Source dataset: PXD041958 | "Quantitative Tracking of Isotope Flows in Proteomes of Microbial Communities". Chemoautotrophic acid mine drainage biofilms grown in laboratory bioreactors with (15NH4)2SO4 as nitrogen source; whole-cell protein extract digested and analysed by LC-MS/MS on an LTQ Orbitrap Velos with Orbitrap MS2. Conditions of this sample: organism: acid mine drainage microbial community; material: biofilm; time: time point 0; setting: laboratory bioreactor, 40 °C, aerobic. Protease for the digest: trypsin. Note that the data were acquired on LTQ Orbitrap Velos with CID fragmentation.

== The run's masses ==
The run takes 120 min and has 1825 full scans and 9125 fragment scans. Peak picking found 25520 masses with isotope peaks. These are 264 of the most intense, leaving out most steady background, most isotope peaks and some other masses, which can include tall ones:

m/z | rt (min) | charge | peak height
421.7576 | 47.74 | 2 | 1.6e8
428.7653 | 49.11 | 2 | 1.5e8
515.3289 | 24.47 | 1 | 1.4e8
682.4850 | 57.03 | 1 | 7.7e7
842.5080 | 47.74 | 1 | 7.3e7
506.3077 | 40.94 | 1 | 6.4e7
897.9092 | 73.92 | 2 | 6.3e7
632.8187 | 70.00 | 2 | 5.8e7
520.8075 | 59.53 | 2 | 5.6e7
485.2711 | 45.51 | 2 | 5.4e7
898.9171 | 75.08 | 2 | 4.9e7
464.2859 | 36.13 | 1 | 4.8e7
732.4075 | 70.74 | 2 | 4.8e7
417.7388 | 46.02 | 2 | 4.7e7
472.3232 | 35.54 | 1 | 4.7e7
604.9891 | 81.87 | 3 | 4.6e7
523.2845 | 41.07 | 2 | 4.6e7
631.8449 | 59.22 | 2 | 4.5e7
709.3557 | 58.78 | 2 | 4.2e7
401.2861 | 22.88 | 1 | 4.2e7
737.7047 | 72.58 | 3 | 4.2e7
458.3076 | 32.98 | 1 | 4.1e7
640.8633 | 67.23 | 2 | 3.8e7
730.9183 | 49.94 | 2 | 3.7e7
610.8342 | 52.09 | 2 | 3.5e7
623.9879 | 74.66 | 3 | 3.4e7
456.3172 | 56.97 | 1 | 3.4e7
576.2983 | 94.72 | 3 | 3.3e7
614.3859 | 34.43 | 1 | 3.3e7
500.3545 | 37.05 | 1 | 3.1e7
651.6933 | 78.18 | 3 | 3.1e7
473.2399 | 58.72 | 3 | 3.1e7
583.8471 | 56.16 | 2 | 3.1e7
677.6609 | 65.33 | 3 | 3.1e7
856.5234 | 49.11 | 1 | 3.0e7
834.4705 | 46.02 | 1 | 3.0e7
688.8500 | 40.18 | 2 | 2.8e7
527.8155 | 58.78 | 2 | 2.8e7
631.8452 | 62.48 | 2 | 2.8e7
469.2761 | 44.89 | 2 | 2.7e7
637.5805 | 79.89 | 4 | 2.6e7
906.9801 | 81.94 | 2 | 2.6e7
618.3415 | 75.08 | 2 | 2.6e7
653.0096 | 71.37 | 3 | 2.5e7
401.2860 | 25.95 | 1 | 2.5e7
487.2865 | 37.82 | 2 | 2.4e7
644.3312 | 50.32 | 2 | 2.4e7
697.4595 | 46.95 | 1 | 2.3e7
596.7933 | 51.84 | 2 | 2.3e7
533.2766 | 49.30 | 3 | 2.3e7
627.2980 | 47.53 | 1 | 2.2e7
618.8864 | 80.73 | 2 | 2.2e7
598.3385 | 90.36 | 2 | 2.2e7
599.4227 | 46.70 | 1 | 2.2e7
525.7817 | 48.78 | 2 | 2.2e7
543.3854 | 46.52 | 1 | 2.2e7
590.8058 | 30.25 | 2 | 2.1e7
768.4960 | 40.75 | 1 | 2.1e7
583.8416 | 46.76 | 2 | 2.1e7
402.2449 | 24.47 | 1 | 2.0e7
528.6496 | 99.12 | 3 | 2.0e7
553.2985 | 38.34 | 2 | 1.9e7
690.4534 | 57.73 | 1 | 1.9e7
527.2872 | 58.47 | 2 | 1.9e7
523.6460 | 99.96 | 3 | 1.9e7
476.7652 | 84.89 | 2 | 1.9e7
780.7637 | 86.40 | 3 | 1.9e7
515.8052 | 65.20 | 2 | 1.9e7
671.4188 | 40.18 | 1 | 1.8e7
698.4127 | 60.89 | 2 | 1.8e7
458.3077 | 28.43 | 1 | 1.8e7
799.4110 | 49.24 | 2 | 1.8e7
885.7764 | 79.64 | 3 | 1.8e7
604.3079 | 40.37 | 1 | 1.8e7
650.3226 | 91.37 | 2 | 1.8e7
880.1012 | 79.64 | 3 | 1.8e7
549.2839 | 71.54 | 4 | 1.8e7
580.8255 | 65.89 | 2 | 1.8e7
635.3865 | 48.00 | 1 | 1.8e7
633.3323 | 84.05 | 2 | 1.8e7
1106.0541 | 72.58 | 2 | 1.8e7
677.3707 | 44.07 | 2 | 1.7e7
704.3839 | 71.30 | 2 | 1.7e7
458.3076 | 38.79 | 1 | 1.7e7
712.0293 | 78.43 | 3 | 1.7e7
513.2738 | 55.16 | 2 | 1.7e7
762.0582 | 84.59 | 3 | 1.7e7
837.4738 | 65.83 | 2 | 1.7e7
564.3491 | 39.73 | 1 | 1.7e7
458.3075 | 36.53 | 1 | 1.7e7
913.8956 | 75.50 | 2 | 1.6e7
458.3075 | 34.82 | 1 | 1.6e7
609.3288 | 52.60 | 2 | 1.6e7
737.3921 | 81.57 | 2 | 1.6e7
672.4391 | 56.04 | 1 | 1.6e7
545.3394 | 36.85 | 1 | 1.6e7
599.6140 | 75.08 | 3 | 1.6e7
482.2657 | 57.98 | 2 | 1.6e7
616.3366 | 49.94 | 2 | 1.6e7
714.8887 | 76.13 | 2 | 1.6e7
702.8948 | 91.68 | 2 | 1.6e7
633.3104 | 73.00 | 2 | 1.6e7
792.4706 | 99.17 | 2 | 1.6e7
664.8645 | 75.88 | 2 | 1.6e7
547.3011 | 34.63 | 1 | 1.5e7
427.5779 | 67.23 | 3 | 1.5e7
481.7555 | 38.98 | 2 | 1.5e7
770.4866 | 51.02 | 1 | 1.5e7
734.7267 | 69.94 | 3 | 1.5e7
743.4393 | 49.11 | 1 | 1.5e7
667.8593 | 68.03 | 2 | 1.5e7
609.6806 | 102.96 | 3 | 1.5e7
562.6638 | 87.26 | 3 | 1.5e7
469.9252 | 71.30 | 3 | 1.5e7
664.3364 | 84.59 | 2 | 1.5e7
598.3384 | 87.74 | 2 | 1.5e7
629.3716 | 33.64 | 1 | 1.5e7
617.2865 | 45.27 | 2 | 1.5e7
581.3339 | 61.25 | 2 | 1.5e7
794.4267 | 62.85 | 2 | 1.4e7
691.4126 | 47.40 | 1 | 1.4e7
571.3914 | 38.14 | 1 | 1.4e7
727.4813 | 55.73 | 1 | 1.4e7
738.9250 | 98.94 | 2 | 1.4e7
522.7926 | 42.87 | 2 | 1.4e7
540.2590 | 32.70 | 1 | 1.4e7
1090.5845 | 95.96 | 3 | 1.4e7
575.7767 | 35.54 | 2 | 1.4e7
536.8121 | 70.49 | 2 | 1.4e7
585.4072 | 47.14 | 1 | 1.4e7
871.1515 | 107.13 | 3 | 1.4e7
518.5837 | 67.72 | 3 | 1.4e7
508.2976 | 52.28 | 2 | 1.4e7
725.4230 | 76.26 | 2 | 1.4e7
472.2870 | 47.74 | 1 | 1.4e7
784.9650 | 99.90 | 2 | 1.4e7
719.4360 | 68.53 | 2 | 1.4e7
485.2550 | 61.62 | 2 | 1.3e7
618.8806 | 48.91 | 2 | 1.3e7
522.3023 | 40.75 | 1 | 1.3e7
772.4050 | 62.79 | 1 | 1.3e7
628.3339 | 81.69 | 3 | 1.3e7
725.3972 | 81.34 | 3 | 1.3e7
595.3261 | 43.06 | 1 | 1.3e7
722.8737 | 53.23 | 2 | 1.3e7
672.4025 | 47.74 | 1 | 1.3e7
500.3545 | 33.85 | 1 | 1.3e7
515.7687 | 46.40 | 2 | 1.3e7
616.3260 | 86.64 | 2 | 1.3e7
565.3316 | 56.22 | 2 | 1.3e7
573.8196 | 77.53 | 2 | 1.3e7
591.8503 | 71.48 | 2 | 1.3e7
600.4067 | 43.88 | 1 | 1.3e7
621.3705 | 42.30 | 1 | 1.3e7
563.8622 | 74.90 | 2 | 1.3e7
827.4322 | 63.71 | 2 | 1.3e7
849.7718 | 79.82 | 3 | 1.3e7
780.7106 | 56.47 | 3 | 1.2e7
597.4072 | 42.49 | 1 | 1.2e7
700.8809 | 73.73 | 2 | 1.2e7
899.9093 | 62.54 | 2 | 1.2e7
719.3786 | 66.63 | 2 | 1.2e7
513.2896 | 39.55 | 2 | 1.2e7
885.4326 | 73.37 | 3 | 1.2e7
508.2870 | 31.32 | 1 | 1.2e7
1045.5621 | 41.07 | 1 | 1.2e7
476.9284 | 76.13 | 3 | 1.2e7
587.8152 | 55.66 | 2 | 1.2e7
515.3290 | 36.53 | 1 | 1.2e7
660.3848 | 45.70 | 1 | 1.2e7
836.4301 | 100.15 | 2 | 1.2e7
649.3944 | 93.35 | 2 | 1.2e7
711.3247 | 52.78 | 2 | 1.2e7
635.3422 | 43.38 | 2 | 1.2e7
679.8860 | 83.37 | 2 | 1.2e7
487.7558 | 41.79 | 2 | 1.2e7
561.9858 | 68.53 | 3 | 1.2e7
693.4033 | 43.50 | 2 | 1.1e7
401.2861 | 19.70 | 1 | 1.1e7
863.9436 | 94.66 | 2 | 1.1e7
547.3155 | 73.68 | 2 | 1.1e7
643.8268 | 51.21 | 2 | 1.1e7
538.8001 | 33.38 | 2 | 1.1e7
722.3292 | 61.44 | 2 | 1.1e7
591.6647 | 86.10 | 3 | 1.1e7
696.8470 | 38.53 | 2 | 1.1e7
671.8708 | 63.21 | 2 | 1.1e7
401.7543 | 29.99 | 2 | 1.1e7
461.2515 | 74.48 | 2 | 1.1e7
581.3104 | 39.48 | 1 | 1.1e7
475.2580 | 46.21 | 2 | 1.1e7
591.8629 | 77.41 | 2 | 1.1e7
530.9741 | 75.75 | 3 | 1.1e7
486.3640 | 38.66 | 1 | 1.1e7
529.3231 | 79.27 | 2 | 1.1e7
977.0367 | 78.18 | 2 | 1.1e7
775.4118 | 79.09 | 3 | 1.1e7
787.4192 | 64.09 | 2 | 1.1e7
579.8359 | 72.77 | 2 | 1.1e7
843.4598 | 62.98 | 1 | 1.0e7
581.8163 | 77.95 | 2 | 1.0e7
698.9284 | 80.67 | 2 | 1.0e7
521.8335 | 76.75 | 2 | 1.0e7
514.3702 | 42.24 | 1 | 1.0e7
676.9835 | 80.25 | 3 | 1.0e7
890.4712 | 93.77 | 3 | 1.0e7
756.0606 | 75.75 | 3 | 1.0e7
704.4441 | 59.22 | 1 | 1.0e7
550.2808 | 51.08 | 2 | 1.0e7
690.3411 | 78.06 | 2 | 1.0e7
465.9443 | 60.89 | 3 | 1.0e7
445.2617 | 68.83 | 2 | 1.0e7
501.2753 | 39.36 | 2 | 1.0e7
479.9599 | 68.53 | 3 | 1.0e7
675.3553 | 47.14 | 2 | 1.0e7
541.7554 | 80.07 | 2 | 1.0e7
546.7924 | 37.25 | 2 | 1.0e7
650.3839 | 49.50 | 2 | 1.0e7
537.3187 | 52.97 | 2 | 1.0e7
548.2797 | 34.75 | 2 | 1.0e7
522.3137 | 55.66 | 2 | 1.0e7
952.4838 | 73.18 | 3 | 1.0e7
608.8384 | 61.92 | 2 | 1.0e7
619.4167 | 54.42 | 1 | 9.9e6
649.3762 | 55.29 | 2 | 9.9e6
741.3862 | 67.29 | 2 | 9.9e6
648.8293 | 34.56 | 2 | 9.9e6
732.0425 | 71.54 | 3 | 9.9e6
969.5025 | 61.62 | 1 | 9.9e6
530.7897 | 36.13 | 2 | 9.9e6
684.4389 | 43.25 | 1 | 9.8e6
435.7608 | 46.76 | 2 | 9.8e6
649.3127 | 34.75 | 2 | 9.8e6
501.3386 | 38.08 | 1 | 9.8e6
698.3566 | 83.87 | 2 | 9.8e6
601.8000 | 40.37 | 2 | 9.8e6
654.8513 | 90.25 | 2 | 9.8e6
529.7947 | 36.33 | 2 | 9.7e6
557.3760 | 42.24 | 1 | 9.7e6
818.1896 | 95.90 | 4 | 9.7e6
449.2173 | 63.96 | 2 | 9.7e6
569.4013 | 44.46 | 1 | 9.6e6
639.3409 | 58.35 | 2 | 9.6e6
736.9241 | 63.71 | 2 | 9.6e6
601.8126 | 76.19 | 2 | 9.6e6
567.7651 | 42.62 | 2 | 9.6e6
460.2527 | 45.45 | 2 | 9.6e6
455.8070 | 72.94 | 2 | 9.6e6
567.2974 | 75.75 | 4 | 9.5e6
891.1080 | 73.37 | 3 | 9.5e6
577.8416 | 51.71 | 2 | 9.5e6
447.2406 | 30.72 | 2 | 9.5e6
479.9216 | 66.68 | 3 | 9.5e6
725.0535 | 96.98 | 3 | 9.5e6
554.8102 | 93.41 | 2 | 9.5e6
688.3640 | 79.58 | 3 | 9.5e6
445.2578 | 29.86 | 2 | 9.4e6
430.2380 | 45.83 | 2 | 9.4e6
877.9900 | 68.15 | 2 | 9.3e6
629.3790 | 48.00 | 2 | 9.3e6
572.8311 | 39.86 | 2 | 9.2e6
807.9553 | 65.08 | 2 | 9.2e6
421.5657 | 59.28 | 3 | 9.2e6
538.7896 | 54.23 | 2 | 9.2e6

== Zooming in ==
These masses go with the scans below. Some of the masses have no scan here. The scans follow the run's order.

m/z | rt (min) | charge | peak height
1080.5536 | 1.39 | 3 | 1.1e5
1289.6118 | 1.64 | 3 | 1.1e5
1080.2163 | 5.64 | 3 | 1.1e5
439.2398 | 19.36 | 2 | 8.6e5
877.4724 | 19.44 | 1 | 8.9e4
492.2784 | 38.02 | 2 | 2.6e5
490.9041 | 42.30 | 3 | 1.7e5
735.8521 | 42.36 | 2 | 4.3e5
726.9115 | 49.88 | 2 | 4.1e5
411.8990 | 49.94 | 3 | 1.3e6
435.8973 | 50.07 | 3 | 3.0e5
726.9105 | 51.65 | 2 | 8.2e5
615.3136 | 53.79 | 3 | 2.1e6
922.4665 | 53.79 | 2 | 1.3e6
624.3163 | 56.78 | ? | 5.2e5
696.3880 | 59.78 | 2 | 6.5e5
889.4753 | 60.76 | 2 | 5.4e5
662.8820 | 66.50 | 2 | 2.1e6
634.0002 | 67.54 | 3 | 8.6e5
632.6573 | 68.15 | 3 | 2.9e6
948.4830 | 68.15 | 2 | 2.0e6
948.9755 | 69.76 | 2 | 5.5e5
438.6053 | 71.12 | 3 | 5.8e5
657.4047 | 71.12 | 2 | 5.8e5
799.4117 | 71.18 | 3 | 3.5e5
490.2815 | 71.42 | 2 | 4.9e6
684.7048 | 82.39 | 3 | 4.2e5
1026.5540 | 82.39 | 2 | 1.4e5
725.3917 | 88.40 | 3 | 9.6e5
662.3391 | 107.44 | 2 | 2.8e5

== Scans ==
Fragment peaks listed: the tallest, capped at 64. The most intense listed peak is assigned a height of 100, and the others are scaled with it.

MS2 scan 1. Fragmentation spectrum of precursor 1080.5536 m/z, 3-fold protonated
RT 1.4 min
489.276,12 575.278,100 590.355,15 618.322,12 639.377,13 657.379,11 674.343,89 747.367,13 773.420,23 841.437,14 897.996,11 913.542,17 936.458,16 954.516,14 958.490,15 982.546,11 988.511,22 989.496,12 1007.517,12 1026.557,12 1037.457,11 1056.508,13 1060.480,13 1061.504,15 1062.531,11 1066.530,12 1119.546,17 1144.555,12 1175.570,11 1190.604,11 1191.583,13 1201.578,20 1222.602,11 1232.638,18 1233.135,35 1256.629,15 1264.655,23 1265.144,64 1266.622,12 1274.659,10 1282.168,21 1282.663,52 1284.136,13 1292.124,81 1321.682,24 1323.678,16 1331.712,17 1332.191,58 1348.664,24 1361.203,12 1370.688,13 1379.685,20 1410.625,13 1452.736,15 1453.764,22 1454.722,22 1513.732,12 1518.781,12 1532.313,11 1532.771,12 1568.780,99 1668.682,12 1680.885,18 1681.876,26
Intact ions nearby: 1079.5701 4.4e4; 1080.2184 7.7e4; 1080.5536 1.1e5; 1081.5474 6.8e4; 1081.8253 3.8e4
Sequences that fit: {"GGTALVLNLEEN[+0.9840]EIGAVILEGGENAVVGDEVR as its M+2 isotope": "65%", "GGTALVLN[+0.9840]LEENEIGAVILEGGENAVVGDEVR as its M+2 isotope": "20%"}
Fragment matches for the leading candidate: [(575.28, "y5"), (674.34, "y6"), (773.42, "y7"), (958.49, "y9"), (1144.56, "y11"), (1201.58, "y12"), (1256.63, "y24++"), (1454.72, "b14"), (1681.88, "b17"), (1062.53, "y21-NH3++"), (1191.58, "y23-NH3++"), (1361.20, "y26-H2O++")]

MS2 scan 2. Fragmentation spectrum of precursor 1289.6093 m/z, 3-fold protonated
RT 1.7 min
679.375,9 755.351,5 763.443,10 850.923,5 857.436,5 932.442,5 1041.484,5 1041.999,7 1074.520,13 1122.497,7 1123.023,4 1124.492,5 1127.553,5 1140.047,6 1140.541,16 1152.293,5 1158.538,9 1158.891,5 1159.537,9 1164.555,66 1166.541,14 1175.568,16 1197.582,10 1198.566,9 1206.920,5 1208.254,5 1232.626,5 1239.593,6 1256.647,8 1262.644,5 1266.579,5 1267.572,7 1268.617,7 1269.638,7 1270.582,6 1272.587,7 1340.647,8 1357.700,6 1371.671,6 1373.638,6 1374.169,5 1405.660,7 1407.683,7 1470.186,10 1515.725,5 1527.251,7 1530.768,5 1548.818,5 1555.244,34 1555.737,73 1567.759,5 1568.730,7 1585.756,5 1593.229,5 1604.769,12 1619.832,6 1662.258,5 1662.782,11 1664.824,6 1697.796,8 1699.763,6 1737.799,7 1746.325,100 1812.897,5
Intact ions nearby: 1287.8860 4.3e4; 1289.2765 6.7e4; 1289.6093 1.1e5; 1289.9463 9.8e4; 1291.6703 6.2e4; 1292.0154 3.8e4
Sequences that fit: {"GSEVPADVGLEMESIAMGNLYNSKDFMEGISAFVQK as its M+3 isotope": "90%"}
Fragment matches: [(679.38, "y6"), (1256.65, "y11"), (1371.67, "y12"), (850.92, "y15++"), (932.44, "y16++"), (1074.52, "y19++"), (1140.05, "y20++"), (1175.57, "y21++"), (1405.66, "y25++"), (1470.19, "y26++"), (1555.24, "y28++"), (1604.77, "y29++"), (1662.26, "y30++"), (1697.80, "y31++"), (1746.33, "y32++"), (1197.58, "y33+++"), (755.35, "b8"), (1585.76, "b16"), (1593.23, "b30++"), (1239.59, "y11-NH3"), (1166.54, "y21-H2O++"), (1737.80, "y32-NH3++"), (1567.76, "b16-H2O"), (1140.54, "y20++ isotope"), (1555.74, "y28++ isotope")]

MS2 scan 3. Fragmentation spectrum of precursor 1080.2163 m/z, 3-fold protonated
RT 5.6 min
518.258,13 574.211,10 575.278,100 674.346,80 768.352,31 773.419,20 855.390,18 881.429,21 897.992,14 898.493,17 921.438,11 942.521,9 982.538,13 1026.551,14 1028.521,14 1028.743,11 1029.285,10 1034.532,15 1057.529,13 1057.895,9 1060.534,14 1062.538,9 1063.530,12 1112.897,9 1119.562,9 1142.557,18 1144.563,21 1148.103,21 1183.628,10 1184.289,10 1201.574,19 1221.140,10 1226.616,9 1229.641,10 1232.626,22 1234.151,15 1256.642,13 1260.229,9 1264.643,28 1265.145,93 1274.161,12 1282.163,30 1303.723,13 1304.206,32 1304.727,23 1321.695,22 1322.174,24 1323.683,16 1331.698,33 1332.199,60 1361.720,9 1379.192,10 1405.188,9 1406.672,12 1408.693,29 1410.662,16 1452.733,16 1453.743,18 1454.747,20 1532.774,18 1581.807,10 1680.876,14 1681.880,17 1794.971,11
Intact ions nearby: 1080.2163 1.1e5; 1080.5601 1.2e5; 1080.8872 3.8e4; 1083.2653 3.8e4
Sequences that fit: {"GGTALVLNLEENEIGAVILEGGENAVVGDEVR as its M+2 isotope": "65%", "GGTALVLNLEEN[+0.9840]EIGAVILEGGENAVVGDEVR as its M+1 isotope": "15%", "GGTALVLN[+0.9840]LEENEIGAVILEGGENAVVGDEVR as its M+1 isotope": "10%"}
Either deamidation, or the instrument picked a heavier isotope.
Fragment matches for the leading candidate: [(518.26, "y4"), (575.28, "y5"), (674.35, "y6"), (773.42, "y7"), (1144.56, "y11"), (1201.57, "y12"), (1453.74, "b14"), (1581.81, "b16"), (1680.88, "b17"), (1454.75, "b14 isotope"), (1681.88, "b17 isotope")]

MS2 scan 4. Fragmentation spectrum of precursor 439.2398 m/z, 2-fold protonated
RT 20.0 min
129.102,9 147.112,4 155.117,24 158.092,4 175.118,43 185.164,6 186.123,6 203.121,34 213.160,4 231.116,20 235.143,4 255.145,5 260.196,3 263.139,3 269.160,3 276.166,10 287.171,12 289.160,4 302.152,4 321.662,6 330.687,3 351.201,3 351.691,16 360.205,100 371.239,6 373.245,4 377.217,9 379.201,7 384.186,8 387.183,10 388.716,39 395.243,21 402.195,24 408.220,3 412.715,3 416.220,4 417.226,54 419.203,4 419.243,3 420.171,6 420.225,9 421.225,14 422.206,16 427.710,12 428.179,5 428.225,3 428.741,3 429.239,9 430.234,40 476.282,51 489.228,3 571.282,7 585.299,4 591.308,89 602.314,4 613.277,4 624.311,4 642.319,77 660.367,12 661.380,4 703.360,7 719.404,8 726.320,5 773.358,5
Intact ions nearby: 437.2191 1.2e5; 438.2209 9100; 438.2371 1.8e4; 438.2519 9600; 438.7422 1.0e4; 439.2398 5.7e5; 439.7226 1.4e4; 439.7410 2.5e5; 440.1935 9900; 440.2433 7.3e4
Sequences that fit: {"TGKDSITR": "99%"}
Fragment matches: [(175.12, "y1"), (276.17, "y2"), (476.28, "y4"), (591.31, "y5"), (719.40, "y6"), (360.21, "y6++"), (388.72, "y7++"), (287.17, "b3"), (402.20, "b4"), (489.23, "b5"), (602.31, "b6"), (703.36, "b7"), (158.09, "y1-NH3"), (371.24, "y3-H2O"), (351.20, "y6-H2O++"), (351.69, "y6-NH3++"), (269.16, "b3-H2O"), (384.19, "b4-H2O"), (430.23, "parent-H2O++"), (186.12, "internal GK")]

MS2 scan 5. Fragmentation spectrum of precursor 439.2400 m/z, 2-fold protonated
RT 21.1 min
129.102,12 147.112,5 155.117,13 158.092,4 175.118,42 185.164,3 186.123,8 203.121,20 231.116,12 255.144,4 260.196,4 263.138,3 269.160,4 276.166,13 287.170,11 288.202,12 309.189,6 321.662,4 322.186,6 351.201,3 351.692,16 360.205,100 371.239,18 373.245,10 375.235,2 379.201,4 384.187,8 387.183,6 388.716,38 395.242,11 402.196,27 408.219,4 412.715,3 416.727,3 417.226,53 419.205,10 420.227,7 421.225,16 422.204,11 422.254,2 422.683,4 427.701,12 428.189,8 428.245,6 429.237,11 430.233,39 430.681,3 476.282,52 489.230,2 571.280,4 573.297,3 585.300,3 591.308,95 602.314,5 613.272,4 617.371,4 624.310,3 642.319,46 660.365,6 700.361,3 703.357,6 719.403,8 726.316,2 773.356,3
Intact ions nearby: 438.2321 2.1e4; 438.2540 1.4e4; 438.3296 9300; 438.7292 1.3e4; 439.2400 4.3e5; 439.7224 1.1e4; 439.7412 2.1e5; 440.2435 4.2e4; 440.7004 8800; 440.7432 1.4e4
Same precursor as scan 4. The peaks in common include that scan's b7, y1, y2, y4, y5, y6, y6++ and y7++.
Sequences that fit: {"TGKDSITR": "99%"}
Fragment matches: [(175.12, "y1"), (276.17, "y2"), (476.28, "y4"), (591.31, "y5"), (719.40, "y6"), (360.21, "y6++"), (388.72, "y7++"), (287.17, "b3"), (402.20, "b4"), (489.23, "b5"), (602.31, "b6"), (703.36, "b7"), (158.09, "y1-NH3"), (371.24, "y3-H2O"), (573.30, "y5-H2O"), (351.20, "y6-H2O++"), (351.69, "y6-NH3++"), (269.16, "b3-H2O"), (384.19, "b4-H2O"), (430.23, "parent-H2O++"), (186.12, "internal GK")]

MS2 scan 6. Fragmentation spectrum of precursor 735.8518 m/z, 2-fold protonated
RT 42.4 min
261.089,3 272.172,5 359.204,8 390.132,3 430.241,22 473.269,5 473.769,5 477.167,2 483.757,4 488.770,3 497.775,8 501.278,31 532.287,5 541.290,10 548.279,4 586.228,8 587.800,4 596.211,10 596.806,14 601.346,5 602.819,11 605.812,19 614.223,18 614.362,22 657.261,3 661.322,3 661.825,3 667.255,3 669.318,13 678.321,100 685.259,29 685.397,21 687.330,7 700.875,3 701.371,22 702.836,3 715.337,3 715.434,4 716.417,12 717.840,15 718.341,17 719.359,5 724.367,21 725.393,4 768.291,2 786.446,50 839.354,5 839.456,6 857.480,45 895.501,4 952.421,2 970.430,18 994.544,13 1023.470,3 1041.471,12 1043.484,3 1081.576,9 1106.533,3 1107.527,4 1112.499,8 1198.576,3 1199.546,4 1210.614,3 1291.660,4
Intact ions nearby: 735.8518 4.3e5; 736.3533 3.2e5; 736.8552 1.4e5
Sequences that fit: {"MEESHATALAASRP": "99%"}
Fragment matches: [(272.17, "y2"), (359.20, "y3"), (430.24, "y4"), (501.28, "y5"), (614.36, "y6"), (685.40, "y7"), (786.45, "y8"), (857.48, "y9"), (994.54, "y10"), (497.78, "y10++"), (1081.58, "y11"), (541.29, "y11++"), (1210.61, "y12"), (605.81, "y12++"), (261.09, "b2"), (390.13, "b3"), (477.17, "b4"), (614.22, "b5"), (685.26, "b6"), (970.43, "b9"), (1041.47, "b10"), (1112.50, "b11"), (1199.55, "b12"), (678.32, "b13++"), (488.77, "y10-H2O++"), (532.29, "y11-H2O++"), (596.81, "y12-H2O++"), (661.32, "y13-H2O++"), (661.83, "y13-NH3++"), (596.21, "b5-H2O"), (667.26, "b6-H2O"), (768.29, "b7-H2O"), (952.42, "b9-H2O"), (669.32, "b13-H2O++"), (586.23, "a5"), (657.26, "a6")]

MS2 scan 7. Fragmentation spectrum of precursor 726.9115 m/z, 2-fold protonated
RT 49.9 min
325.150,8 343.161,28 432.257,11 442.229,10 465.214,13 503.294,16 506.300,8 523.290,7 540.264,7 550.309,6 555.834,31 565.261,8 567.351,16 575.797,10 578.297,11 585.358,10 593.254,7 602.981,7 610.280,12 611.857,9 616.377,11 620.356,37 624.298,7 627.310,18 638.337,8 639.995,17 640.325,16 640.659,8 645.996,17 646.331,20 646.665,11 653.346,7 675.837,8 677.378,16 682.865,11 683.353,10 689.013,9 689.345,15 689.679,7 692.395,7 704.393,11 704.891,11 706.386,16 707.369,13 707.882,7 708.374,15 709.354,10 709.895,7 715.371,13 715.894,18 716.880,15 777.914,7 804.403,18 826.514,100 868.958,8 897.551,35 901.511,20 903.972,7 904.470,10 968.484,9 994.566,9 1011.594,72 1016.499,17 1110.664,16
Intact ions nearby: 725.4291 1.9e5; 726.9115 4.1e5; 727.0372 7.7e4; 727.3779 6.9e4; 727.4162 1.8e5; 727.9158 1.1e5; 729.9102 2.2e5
Sequences that fit: {"VNEVNAPILAKER": "50%", "VNEVNAPLLAKER": "50%"}
Mass alone cannot separate the I and L versions.
Fragment matches for the leading candidate: [(432.26, "y3"), (503.29, "y4"), (616.38, "y5"), (826.51, "y7"), (897.55, "y8"), (1011.59, "y9"), (506.30, "y9++"), (1110.66, "y10"), (555.83, "y10++"), (620.36, "y11++"), (677.38, "y12++"), (343.16, "b3"), (442.23, "b4"), (627.31, "b6"), (994.57, "y9-NH3"), (325.15, "b3-H2O"), (610.28, "b6-NH3")]

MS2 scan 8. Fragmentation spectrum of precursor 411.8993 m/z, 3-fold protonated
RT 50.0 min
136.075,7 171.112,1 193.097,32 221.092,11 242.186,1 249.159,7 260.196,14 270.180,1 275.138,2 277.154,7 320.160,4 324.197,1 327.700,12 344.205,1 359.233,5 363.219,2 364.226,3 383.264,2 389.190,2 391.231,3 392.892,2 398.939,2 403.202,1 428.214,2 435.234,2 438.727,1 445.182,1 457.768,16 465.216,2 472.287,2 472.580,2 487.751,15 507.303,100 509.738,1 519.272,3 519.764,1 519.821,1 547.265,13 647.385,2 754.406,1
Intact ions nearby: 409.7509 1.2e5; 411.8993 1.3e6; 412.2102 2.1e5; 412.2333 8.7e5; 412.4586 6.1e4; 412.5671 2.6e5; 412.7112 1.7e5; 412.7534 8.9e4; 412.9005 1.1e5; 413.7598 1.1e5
Sequences that fit: {"GYVNIPSKDIK": "45%"}
Fragment matches: [(260.20, "y2"), (344.21, "y6++"), (457.77, "y8++"), (507.30, "y9++"), (392.89, "y10+++"), (221.09, "b2"), (320.16, "b3"), (487.75, "b9++"), (242.19, "y2-H2O"), (193.10, "a2"), (428.21, "internal PSKD"), (136.08, "imm(Y)")]

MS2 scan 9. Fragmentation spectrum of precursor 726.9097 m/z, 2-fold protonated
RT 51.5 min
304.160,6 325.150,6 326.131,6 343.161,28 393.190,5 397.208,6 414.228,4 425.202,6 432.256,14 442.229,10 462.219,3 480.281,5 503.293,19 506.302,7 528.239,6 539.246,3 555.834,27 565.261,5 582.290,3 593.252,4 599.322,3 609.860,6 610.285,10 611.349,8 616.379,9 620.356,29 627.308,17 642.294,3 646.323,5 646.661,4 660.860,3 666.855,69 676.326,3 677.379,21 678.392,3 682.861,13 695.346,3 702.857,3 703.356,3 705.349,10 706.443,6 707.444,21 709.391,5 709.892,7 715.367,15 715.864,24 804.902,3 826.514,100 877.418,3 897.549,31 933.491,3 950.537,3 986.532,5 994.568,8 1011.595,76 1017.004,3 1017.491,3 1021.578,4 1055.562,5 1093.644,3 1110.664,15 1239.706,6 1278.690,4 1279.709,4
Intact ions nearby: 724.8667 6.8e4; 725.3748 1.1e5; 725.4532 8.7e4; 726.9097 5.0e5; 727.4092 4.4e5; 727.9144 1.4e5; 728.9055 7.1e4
Sequences that fit: {"VNEVNAPILAKER": "50%", "VNEVNAPLLAKER": "50%"}
Mass alone cannot separate the I and L versions.
Fragment matches for the leading candidate: [(304.16, "y2"), (432.26, "y3"), (503.29, "y4"), (616.38, "y5"), (826.51, "y7"), (897.55, "y8"), (1011.60, "y9"), (506.30, "y9++"), (1110.66, "y10"), (555.83, "y10++"), (1239.71, "y11"), (620.36, "y11++"), (677.38, "y12++"), (343.16, "b3"), (442.23, "b4"), (627.31, "b6"), (950.54, "b9"), (1021.58, "b10"), (994.57, "y9-NH3"), (1093.64, "y10-NH3"), (611.35, "y11-H2O++"), (325.15, "b3-H2O"), (326.13, "b3-NH3"), (425.20, "b4-NH3"), (539.25, "b5-NH3"), (610.29, "b6-NH3")]

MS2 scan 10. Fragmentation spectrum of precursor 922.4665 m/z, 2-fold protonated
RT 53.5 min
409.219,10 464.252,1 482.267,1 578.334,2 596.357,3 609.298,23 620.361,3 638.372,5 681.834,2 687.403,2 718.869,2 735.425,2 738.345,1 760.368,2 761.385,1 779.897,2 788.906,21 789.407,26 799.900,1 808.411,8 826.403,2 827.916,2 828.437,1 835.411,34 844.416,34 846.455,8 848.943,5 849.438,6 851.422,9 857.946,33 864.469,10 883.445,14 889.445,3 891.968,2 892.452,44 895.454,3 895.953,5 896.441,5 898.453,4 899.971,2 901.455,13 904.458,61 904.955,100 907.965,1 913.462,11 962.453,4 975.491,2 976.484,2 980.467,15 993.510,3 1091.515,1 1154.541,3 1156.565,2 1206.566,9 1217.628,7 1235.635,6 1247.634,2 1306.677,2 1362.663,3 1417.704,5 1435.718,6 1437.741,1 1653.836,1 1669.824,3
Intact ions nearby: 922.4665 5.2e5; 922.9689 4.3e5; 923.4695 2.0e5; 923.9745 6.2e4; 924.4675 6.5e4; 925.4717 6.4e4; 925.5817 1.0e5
Sequences that fit: {"Q[+0.9840]VPRRPEEIEAESFR": "99%"}
Fragment matches: [(409.22, "y3"), (609.30, "y5"), (738.35, "y6"), (851.42, "y7"), (980.47, "y8"), (1206.57, "y10"), (1362.66, "y11"), (681.83, "y11++"), (808.41, "y13++"), (857.95, "y14++"), (482.27, "b4"), (638.37, "b5"), (735.43, "b6"), (864.47, "b7"), (993.51, "b8"), (1235.64, "b10"), (1306.68, "b11"), (1435.72, "b12"), (1669.82, "b14"), (835.41, "b14++"), (962.45, "y8-H2O"), (799.90, "y13-NH3++"), (848.94, "y14-H2O++"), (849.44, "y14-NH3++"), (620.36, "b5-H2O"), (846.46, "b7-H2O"), (975.49, "b8-H2O"), (976.48, "b8-NH3"), (1217.63, "b10-H2O"), (1417.70, "b12-H2O"), (826.40, "b14-H2O++"), (913.46, "parent-H2O++")]

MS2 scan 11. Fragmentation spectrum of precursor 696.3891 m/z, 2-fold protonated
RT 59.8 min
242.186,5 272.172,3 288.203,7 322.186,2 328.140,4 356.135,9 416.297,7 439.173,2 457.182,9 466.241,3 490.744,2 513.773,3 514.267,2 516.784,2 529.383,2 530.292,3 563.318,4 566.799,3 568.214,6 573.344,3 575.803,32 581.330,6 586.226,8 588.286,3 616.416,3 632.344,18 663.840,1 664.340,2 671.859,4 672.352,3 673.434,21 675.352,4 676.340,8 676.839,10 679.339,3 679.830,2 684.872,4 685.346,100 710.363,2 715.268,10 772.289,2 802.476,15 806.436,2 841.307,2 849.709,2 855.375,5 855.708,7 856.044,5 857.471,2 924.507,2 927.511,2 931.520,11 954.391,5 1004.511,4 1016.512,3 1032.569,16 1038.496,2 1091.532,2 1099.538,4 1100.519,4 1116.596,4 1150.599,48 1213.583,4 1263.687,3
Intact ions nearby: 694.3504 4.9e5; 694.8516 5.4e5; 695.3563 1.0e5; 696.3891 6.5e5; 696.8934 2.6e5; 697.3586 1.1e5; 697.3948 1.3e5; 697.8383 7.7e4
Sequences that fit: {"KIPETIEIYSAK": "40%"}
Fragment matches: [(581.33, "y5"), (710.36, "y6"), (924.51, "y8"), (1150.60, "y10"), (575.80, "y10++"), (1263.69, "y11"), (632.34, "y11++"), (242.19, "b2"), (563.32, "y5-H2O"), (806.44, "y7-NH3"), (566.80, "y10-H2O++")]

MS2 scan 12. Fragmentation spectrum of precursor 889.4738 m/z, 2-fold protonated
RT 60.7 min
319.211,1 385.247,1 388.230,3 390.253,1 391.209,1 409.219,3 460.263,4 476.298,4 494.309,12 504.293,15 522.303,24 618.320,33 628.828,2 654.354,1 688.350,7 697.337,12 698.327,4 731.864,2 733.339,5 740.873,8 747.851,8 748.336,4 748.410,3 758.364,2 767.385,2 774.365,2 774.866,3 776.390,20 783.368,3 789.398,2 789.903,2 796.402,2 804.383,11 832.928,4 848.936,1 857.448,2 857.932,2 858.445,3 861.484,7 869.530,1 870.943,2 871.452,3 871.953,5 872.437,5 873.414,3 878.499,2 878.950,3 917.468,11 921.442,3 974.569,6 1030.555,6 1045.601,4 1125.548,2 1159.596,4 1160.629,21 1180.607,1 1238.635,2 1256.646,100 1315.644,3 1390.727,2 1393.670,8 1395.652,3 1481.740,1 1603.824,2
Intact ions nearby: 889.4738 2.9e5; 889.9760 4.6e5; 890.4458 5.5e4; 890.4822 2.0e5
Sequences that fit: {"LIASHPEILADTENVR": "99%"}
Fragment matches: [(388.23, "y3"), (618.32, "y5"), (804.38, "y7"), (917.47, "y8"), (1030.56, "y9"), (1159.60, "y10"), (1256.65, "y11"), (628.83, "y11++"), (740.87, "y13++"), (776.39, "y14++"), (832.93, "y15++"), (385.25, "b4"), (522.30, "b5"), (861.48, "b8"), (974.57, "b9"), (1045.60, "b10"), (1160.63, "b11"), (1390.73, "b13"), (1603.82, "b15"), (1238.64, "y11-H2O"), (688.35, "y12-H2O++"), (731.86, "y13-H2O++"), (767.39, "y14-H2O++"), (504.29, "b5-H2O"), (494.31, "a5"), (409.22, "internal IASH")]

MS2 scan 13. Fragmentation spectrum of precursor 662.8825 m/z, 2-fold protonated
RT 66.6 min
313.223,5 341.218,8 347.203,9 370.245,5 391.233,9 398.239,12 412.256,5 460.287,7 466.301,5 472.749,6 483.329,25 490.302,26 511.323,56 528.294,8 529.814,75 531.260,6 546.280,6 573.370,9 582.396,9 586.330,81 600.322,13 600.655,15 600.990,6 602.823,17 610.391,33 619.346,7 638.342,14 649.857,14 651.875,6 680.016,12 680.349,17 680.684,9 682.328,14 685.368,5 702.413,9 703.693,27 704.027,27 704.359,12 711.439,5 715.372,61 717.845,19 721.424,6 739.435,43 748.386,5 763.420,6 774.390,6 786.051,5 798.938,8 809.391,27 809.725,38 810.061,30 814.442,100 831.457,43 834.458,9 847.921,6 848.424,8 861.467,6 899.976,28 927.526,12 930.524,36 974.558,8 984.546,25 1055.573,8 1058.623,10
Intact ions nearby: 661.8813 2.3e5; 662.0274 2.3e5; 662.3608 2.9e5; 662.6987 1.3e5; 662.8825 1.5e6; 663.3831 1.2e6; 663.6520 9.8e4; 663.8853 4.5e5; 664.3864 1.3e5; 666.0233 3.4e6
Sequences that fit: {"LGVAGIVQ[+0.9840]PGGSIR": "90%"}
Fragment matches: [(586.33, "y6"), (715.37, "y7"), (814.44, "y8"), (927.53, "y9"), (984.55, "y10"), (1055.57, "y11"), (528.29, "y11++"), (341.22, "b4"), (398.24, "b5"), (511.32, "b6"), (610.39, "b7"), (739.44, "b8"), (721.42, "b8-H2O"), (313.22, "a4"), (370.25, "a5"), (483.33, "a6"), (582.40, "a7"), (711.44, "a8")]

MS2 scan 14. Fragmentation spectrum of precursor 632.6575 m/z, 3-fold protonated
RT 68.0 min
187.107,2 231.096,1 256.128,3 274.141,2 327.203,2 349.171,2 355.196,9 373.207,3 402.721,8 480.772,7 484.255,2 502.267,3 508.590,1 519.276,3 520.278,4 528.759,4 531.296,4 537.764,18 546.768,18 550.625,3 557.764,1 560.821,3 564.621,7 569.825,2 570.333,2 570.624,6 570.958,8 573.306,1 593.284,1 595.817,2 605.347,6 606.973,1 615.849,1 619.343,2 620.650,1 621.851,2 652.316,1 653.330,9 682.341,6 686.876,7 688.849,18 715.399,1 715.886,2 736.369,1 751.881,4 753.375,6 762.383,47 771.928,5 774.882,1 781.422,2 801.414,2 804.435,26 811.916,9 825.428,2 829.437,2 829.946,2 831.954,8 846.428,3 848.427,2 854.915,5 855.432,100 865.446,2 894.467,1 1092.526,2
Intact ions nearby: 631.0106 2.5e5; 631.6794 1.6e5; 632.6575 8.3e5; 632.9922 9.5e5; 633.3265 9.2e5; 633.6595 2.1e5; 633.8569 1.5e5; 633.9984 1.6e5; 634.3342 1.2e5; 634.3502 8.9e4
Sequences that fit: {"SVSVFADETRPYLQGAR": "99%"}
Fragment matches: [(804.44, "y7"), (402.72, "y7++"), (480.77, "y8++"), (531.30, "y9++"), (595.82, "y10++"), (653.33, "y11++"), (688.85, "y12++"), (762.38, "y13++"), (811.92, "y14++"), (855.43, "y15++"), (570.62, "y15+++"), (187.11, "b2"), (274.14, "b3"), (373.21, "b4"), (520.28, "b5"), (1092.53, "b10"), (546.77, "b10++"), (753.38, "y13-H2O++"), (846.43, "y15-H2O++"), (256.13, "b3-H2O"), (355.20, "b4-H2O"), (502.27, "b5-H2O"), (573.31, "b6-H2O"), (537.76, "b10-H2O++"), (231.10, "internal ET"), (570.96, "y15+++ isotope")]

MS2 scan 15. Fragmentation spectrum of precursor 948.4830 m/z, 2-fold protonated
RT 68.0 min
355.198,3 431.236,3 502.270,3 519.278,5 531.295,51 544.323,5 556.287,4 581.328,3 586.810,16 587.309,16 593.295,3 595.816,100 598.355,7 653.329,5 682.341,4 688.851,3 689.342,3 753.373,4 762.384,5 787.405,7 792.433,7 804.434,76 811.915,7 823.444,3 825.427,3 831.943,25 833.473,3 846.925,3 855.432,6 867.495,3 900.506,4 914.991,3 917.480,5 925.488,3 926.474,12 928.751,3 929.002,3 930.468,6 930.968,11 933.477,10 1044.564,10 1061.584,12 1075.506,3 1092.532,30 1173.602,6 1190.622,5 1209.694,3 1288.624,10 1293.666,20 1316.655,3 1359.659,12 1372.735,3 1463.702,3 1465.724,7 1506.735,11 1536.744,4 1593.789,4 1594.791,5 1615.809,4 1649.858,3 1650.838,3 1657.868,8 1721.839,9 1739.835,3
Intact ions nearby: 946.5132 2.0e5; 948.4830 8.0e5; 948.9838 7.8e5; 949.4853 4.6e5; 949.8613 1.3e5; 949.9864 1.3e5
The same neutral mass as scan 14, at another charge and at about the same time. The peaks in common include scan 14's y7, y9++, y10++, y11++, y12++, y13++, y14++ and y15++.
Sequences that fit: {"SVSVFADETRPYLQGAR": "99%"}
Fragment matches: [(431.24, "y4"), (544.32, "y5"), (804.43, "y7"), (1061.58, "y9"), (531.30, "y9++"), (1190.62, "y10"), (595.82, "y10++"), (653.33, "y11++"), (688.85, "y12++"), (762.38, "y13++"), (811.92, "y14++"), (855.43, "y15++"), (1092.53, "b10"), (1465.72, "b13"), (1593.79, "b14"), (1721.84, "b16"), (787.41, "y7-NH3"), (1044.56, "y9-NH3"), (1173.60, "y10-NH3"), (586.81, "y10-H2O++"), (587.31, "y10-NH3++"), (1288.62, "y11-NH3"), (1359.66, "y12-NH3"), (1506.74, "y13-NH3"), (753.37, "y13-H2O++"), (846.93, "y15-NH3++"), (355.20, "b4-H2O"), (502.27, "b5-H2O"), (1075.51, "b10-NH3"), (1594.79, "b14 isotope")]

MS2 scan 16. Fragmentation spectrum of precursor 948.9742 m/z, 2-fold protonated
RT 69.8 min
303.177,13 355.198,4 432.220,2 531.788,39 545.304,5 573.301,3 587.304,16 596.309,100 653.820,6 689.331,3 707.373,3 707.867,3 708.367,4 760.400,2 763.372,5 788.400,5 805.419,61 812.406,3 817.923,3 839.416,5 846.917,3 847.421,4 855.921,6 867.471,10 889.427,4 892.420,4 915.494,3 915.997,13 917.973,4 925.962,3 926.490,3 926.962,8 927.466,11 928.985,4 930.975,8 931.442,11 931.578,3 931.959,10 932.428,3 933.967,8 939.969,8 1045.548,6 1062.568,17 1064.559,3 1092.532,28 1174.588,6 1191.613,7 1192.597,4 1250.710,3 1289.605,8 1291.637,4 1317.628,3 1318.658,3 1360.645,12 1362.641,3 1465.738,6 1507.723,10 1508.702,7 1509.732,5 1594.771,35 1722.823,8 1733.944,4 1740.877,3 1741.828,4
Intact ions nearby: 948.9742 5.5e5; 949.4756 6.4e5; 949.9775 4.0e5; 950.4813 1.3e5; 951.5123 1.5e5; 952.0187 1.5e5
Compared with scan 15, the neutral mass is about 0.98 Da heavier. Shared peaks include scan 15's b10 and b13. Shifted by that mass: scan 15's b14 to 1594.77, b16 to 1722.82, y4 to 432.22, y5 to 545.30, y7 to 805.42.
Sequences that fit: {"SVSVFADETRPYLQ[+0.9840]GAR": "99%"}
Fragment matches: [(303.18, "y3"), (432.22, "y4"), (545.30, "y5"), (708.37, "y6"), (805.42, "y7"), (1062.57, "y9"), (531.79, "y9++"), (1191.61, "y10"), (596.31, "y10++"), (653.82, "y11++"), (812.41, "y14++"), (855.92, "y15++"), (1092.53, "b10"), (1465.74, "b13"), (1594.77, "b14"), (1722.82, "b16"), (788.40, "y7-NH3"), (1045.55, "y9-NH3"), (1174.59, "y10-NH3"), (587.30, "y10-H2O++"), (1289.61, "y11-NH3"), (1360.65, "y12-NH3"), (1507.72, "y13-NH3"), (846.92, "y15-H2O++"), (355.20, "b4-H2O"), (573.30, "b6-H2O"), (939.97, "parent-H2O++"), (847.42, "y15-H2O++ isotope")]

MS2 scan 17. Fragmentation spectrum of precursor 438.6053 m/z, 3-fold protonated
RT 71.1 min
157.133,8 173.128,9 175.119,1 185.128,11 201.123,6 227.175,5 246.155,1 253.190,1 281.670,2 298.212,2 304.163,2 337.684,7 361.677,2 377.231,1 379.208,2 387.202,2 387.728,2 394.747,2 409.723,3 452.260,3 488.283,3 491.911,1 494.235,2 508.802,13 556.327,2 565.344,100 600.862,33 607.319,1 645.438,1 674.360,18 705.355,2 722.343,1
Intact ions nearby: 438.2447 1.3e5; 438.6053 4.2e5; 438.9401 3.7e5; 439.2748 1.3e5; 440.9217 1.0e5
Sequences that fit: {"IALIDSALEIKK": "90%"}
Fragment matches: [(394.75, "y7++"), (452.26, "y8++"), (508.80, "y9++"), (565.34, "y10++"), (377.23, "y10+++"), (600.86, "y11++"), (185.13, "b2"), (298.21, "b3"), (157.13, "a2"), (227.18, "internal LI")]

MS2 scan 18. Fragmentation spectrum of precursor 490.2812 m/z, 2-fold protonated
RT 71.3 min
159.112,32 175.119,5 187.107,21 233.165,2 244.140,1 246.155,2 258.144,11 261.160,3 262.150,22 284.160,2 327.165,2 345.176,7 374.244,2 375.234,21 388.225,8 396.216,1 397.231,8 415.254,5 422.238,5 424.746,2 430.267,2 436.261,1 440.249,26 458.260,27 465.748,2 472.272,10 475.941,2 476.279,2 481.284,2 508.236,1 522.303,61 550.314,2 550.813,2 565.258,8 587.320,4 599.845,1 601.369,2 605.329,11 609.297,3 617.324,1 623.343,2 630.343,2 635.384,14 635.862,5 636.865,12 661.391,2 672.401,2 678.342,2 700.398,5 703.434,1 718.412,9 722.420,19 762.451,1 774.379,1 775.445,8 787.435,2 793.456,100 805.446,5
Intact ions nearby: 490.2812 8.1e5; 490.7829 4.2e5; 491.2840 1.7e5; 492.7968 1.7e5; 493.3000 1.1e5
Sequences that fit: {"SVASLFISR": "99%"}
Fragment matches: [(175.12, "y1"), (262.15, "y2"), (375.23, "y3"), (522.30, "y4"), (635.38, "y5"), (722.42, "y6"), (793.46, "y7"), (397.23, "y7++"), (187.11, "b2"), (258.14, "b3"), (345.18, "b4"), (458.26, "b5"), (605.33, "b6"), (718.41, "b7"), (805.45, "b8"), (244.14, "y2-H2O"), (775.45, "y7-H2O"), (388.23, "y7-H2O++"), (327.17, "b4-H2O"), (440.25, "b5-H2O"), (587.32, "b6-H2O"), (700.40, "b7-H2O"), (787.44, "b8-H2O"), (159.11, "a2"), (430.27, "a5"), (233.17, "internal LF-CO"), (261.16, "internal LF"), (374.24, "internal LFI")]

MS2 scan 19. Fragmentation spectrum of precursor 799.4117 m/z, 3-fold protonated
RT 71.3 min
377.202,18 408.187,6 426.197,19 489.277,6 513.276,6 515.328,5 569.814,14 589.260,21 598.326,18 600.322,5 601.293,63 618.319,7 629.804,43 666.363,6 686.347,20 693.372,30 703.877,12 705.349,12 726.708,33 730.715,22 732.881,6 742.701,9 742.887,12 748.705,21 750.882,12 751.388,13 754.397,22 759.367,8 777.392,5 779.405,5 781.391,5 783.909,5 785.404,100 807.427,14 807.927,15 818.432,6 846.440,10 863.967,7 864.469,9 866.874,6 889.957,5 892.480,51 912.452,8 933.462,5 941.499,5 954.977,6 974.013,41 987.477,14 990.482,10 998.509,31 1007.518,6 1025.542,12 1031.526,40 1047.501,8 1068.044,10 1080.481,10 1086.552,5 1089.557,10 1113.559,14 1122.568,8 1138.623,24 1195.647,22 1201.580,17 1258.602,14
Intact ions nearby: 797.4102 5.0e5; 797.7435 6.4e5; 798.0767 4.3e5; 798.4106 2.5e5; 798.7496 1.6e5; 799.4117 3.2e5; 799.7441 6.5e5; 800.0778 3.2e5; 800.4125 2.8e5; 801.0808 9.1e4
Sequences that fit: {"FAPQ[+0.9840]RDPVLLGPGGGDLSENISR": "75%"}
Fragment matches: [(489.28, "y4"), (618.32, "y5"), (705.35, "y6"), (818.43, "y7"), (933.46, "y8"), (990.48, "y9"), (1047.50, "y10"), (1201.58, "y12"), (601.29, "y12++"), (1258.60, "y13"), (629.80, "y13++"), (686.35, "y14++"), (742.89, "y15++"), (1089.56, "y21++"), (726.71, "y21+++"), (912.45, "b8"), (1025.54, "b9"), (513.28, "b9++"), (1138.62, "b10"), (569.81, "b10++"), (1195.65, "b11"), (598.33, "b11++"), (703.88, "b14++"), (846.44, "b17++"), (889.96, "b18++"), (1068.04, "b21++"), (783.91, "y16-NH3++"), (666.36, "b13-H2O++"), (781.39, "b16-NH3++")]

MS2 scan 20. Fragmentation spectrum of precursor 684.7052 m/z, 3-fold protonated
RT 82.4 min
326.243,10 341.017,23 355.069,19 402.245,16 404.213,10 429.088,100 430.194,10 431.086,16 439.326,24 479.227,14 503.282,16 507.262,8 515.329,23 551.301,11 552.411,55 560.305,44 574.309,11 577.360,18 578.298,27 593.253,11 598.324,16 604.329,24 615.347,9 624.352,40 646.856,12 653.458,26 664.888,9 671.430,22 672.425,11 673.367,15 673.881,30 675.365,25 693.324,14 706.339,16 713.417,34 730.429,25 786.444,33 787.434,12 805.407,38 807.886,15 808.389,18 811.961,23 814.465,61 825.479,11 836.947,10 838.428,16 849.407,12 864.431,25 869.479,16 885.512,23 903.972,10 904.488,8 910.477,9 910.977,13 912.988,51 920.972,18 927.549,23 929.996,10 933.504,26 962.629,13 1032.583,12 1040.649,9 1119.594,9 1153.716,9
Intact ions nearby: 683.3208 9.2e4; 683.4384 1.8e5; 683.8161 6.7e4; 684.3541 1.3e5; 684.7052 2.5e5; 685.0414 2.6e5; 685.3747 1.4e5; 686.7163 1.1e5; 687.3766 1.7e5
Sequences that fit: {"AGVSN[+0.9840]YIVKPFTVATLQDK": "99%"}
Fragment matches: [(503.28, "y4"), (604.33, "y5"), (675.37, "y6"), (1119.59, "y10"), (560.31, "y10++"), (624.35, "y11++"), (673.88, "y12++"), (730.43, "y13++"), (811.96, "y14++"), (869.48, "y15++"), (912.99, "y16++"), (430.19, "b5"), (593.25, "b6"), (706.34, "b7"), (805.41, "b8"), (933.50, "b9"), (551.30, "y10-H2O++"), (615.35, "y11-H2O++"), (664.89, "y12-H2O++")]

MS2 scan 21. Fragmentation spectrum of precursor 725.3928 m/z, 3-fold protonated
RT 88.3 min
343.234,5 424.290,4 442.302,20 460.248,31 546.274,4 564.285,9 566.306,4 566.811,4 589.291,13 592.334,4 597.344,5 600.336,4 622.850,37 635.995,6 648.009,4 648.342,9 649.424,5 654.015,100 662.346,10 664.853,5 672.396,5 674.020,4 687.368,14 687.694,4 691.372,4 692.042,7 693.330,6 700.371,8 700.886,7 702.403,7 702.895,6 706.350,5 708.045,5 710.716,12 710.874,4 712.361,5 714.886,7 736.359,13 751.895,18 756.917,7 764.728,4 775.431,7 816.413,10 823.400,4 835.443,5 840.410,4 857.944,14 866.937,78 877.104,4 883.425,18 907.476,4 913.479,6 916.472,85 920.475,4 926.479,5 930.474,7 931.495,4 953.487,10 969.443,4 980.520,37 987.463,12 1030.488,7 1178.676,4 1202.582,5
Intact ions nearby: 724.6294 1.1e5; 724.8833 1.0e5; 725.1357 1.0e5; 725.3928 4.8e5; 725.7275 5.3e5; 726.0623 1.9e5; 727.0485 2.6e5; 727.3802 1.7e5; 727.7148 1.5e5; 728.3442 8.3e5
Sequences that fit: {"TLKVTEEEIREALSDTIAR": "99%"}
Fragment matches: [(662.35, "y6"), (775.43, "y7"), (566.31, "y10++"), (622.85, "y11++"), (687.37, "y12++"), (751.90, "y13++"), (816.41, "y14++"), (866.94, "y15++"), (916.47, "y16++"), (980.52, "y17++"), (654.02, "y17+++"), (343.23, "b3"), (442.30, "b4"), (672.40, "b6"), (930.47, "b8"), (600.34, "b10++"), (664.85, "b11++"), (700.37, "b12++"), (756.92, "b13++"), (857.94, "b15++"), (907.48, "y16-H2O++"), (424.29, "b4-H2O"), (691.37, "b12-H2O++"), (566.81, "y10++ isotope")]

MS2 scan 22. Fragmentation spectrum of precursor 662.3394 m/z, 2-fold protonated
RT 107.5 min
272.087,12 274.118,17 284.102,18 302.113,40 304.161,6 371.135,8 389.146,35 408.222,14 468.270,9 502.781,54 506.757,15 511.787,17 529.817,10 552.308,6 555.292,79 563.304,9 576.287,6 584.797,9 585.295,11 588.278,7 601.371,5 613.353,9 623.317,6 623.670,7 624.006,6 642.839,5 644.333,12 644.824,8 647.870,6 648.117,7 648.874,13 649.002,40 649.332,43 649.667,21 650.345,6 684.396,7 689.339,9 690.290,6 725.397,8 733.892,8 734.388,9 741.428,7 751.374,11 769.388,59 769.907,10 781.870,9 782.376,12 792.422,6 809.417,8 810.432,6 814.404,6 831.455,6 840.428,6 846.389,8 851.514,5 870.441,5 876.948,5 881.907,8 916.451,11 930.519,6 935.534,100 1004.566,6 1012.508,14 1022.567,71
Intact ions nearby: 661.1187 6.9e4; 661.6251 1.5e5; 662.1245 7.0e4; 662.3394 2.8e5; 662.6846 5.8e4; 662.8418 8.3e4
Sequences that fit: {"DWSPLAVFFNK": "98%"}
Fragment matches: [(408.22, "y3"), (555.29, "y4"), (725.40, "y6"), (935.53, "y8"), (468.27, "y8++"), (1022.57, "y9"), (511.79, "y9++"), (302.11, "b2"), (389.15, "b3"), (769.39, "b7"), (916.45, "b8"), (502.78, "y9-H2O++"), (284.10, "b2-H2O"), (371.14, "b3-H2O"), (751.37, "b7-H2O"), (274.12, "a2")]

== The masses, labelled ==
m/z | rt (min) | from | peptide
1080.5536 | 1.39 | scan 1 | GGTALVLNLEEN[+0.9840]EIGAVILEGGENAVVGDEVR as its M+2 isotope (uncertain)
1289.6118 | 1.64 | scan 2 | GSEVPADVGLEMESIAMGNLYNSKDFMEGISAFVQK as its M+3 isotope
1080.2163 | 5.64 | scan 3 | GGTALVLNLEENEIGAVILEGGENAVVGDEVR as its M+2 isotope (uncertain)
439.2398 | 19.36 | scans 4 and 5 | TGKDSITR
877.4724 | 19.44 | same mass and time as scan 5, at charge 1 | TGKDSITR
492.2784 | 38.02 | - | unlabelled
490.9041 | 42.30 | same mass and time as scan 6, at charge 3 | MEESHATALAASRP
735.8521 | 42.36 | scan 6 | MEESHATALAASRP
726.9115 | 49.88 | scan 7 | VNEVNAPILAKER (I or L uncertain)
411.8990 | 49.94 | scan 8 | GYVNIPSKDIK (only a guess)
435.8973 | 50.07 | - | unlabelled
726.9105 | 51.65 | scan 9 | VNEVNAPILAKER (I or L uncertain)
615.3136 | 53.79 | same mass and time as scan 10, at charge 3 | Q[+0.9840]VPRRPEEIEAESFR
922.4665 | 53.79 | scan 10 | Q[+0.9840]VPRRPEEIEAESFR
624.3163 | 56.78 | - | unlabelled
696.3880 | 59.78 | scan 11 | KIPETIEIYSAK (only a guess)
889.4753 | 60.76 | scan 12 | LIASHPEILADTENVR
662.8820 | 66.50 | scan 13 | LGVAGIVQ[+0.9840]PGGSIR
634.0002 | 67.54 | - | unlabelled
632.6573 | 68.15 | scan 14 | SVSVFADETRPYLQGAR
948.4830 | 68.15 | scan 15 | SVSVFADETRPYLQGAR
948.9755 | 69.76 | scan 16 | SVSVFADETRPYLQ[+0.9840]GAR
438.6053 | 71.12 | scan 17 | IALIDSALEIKK
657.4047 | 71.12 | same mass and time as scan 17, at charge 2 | IALIDSALEIKK
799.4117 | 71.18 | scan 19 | FAPQ[+0.9840]RDPVLLGPGGGDLSENISR (uncertain)
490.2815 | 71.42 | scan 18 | SVASLFISR
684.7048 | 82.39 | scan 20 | AGVSN[+0.9840]YIVKPFTVATLQDK
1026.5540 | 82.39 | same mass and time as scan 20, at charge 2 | AGVSN[+0.9840]YIVKPFTVATLQDK
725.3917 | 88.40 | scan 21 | TLKVTEEEIREALSDTIAR
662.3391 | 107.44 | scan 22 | DWSPLAVFFNK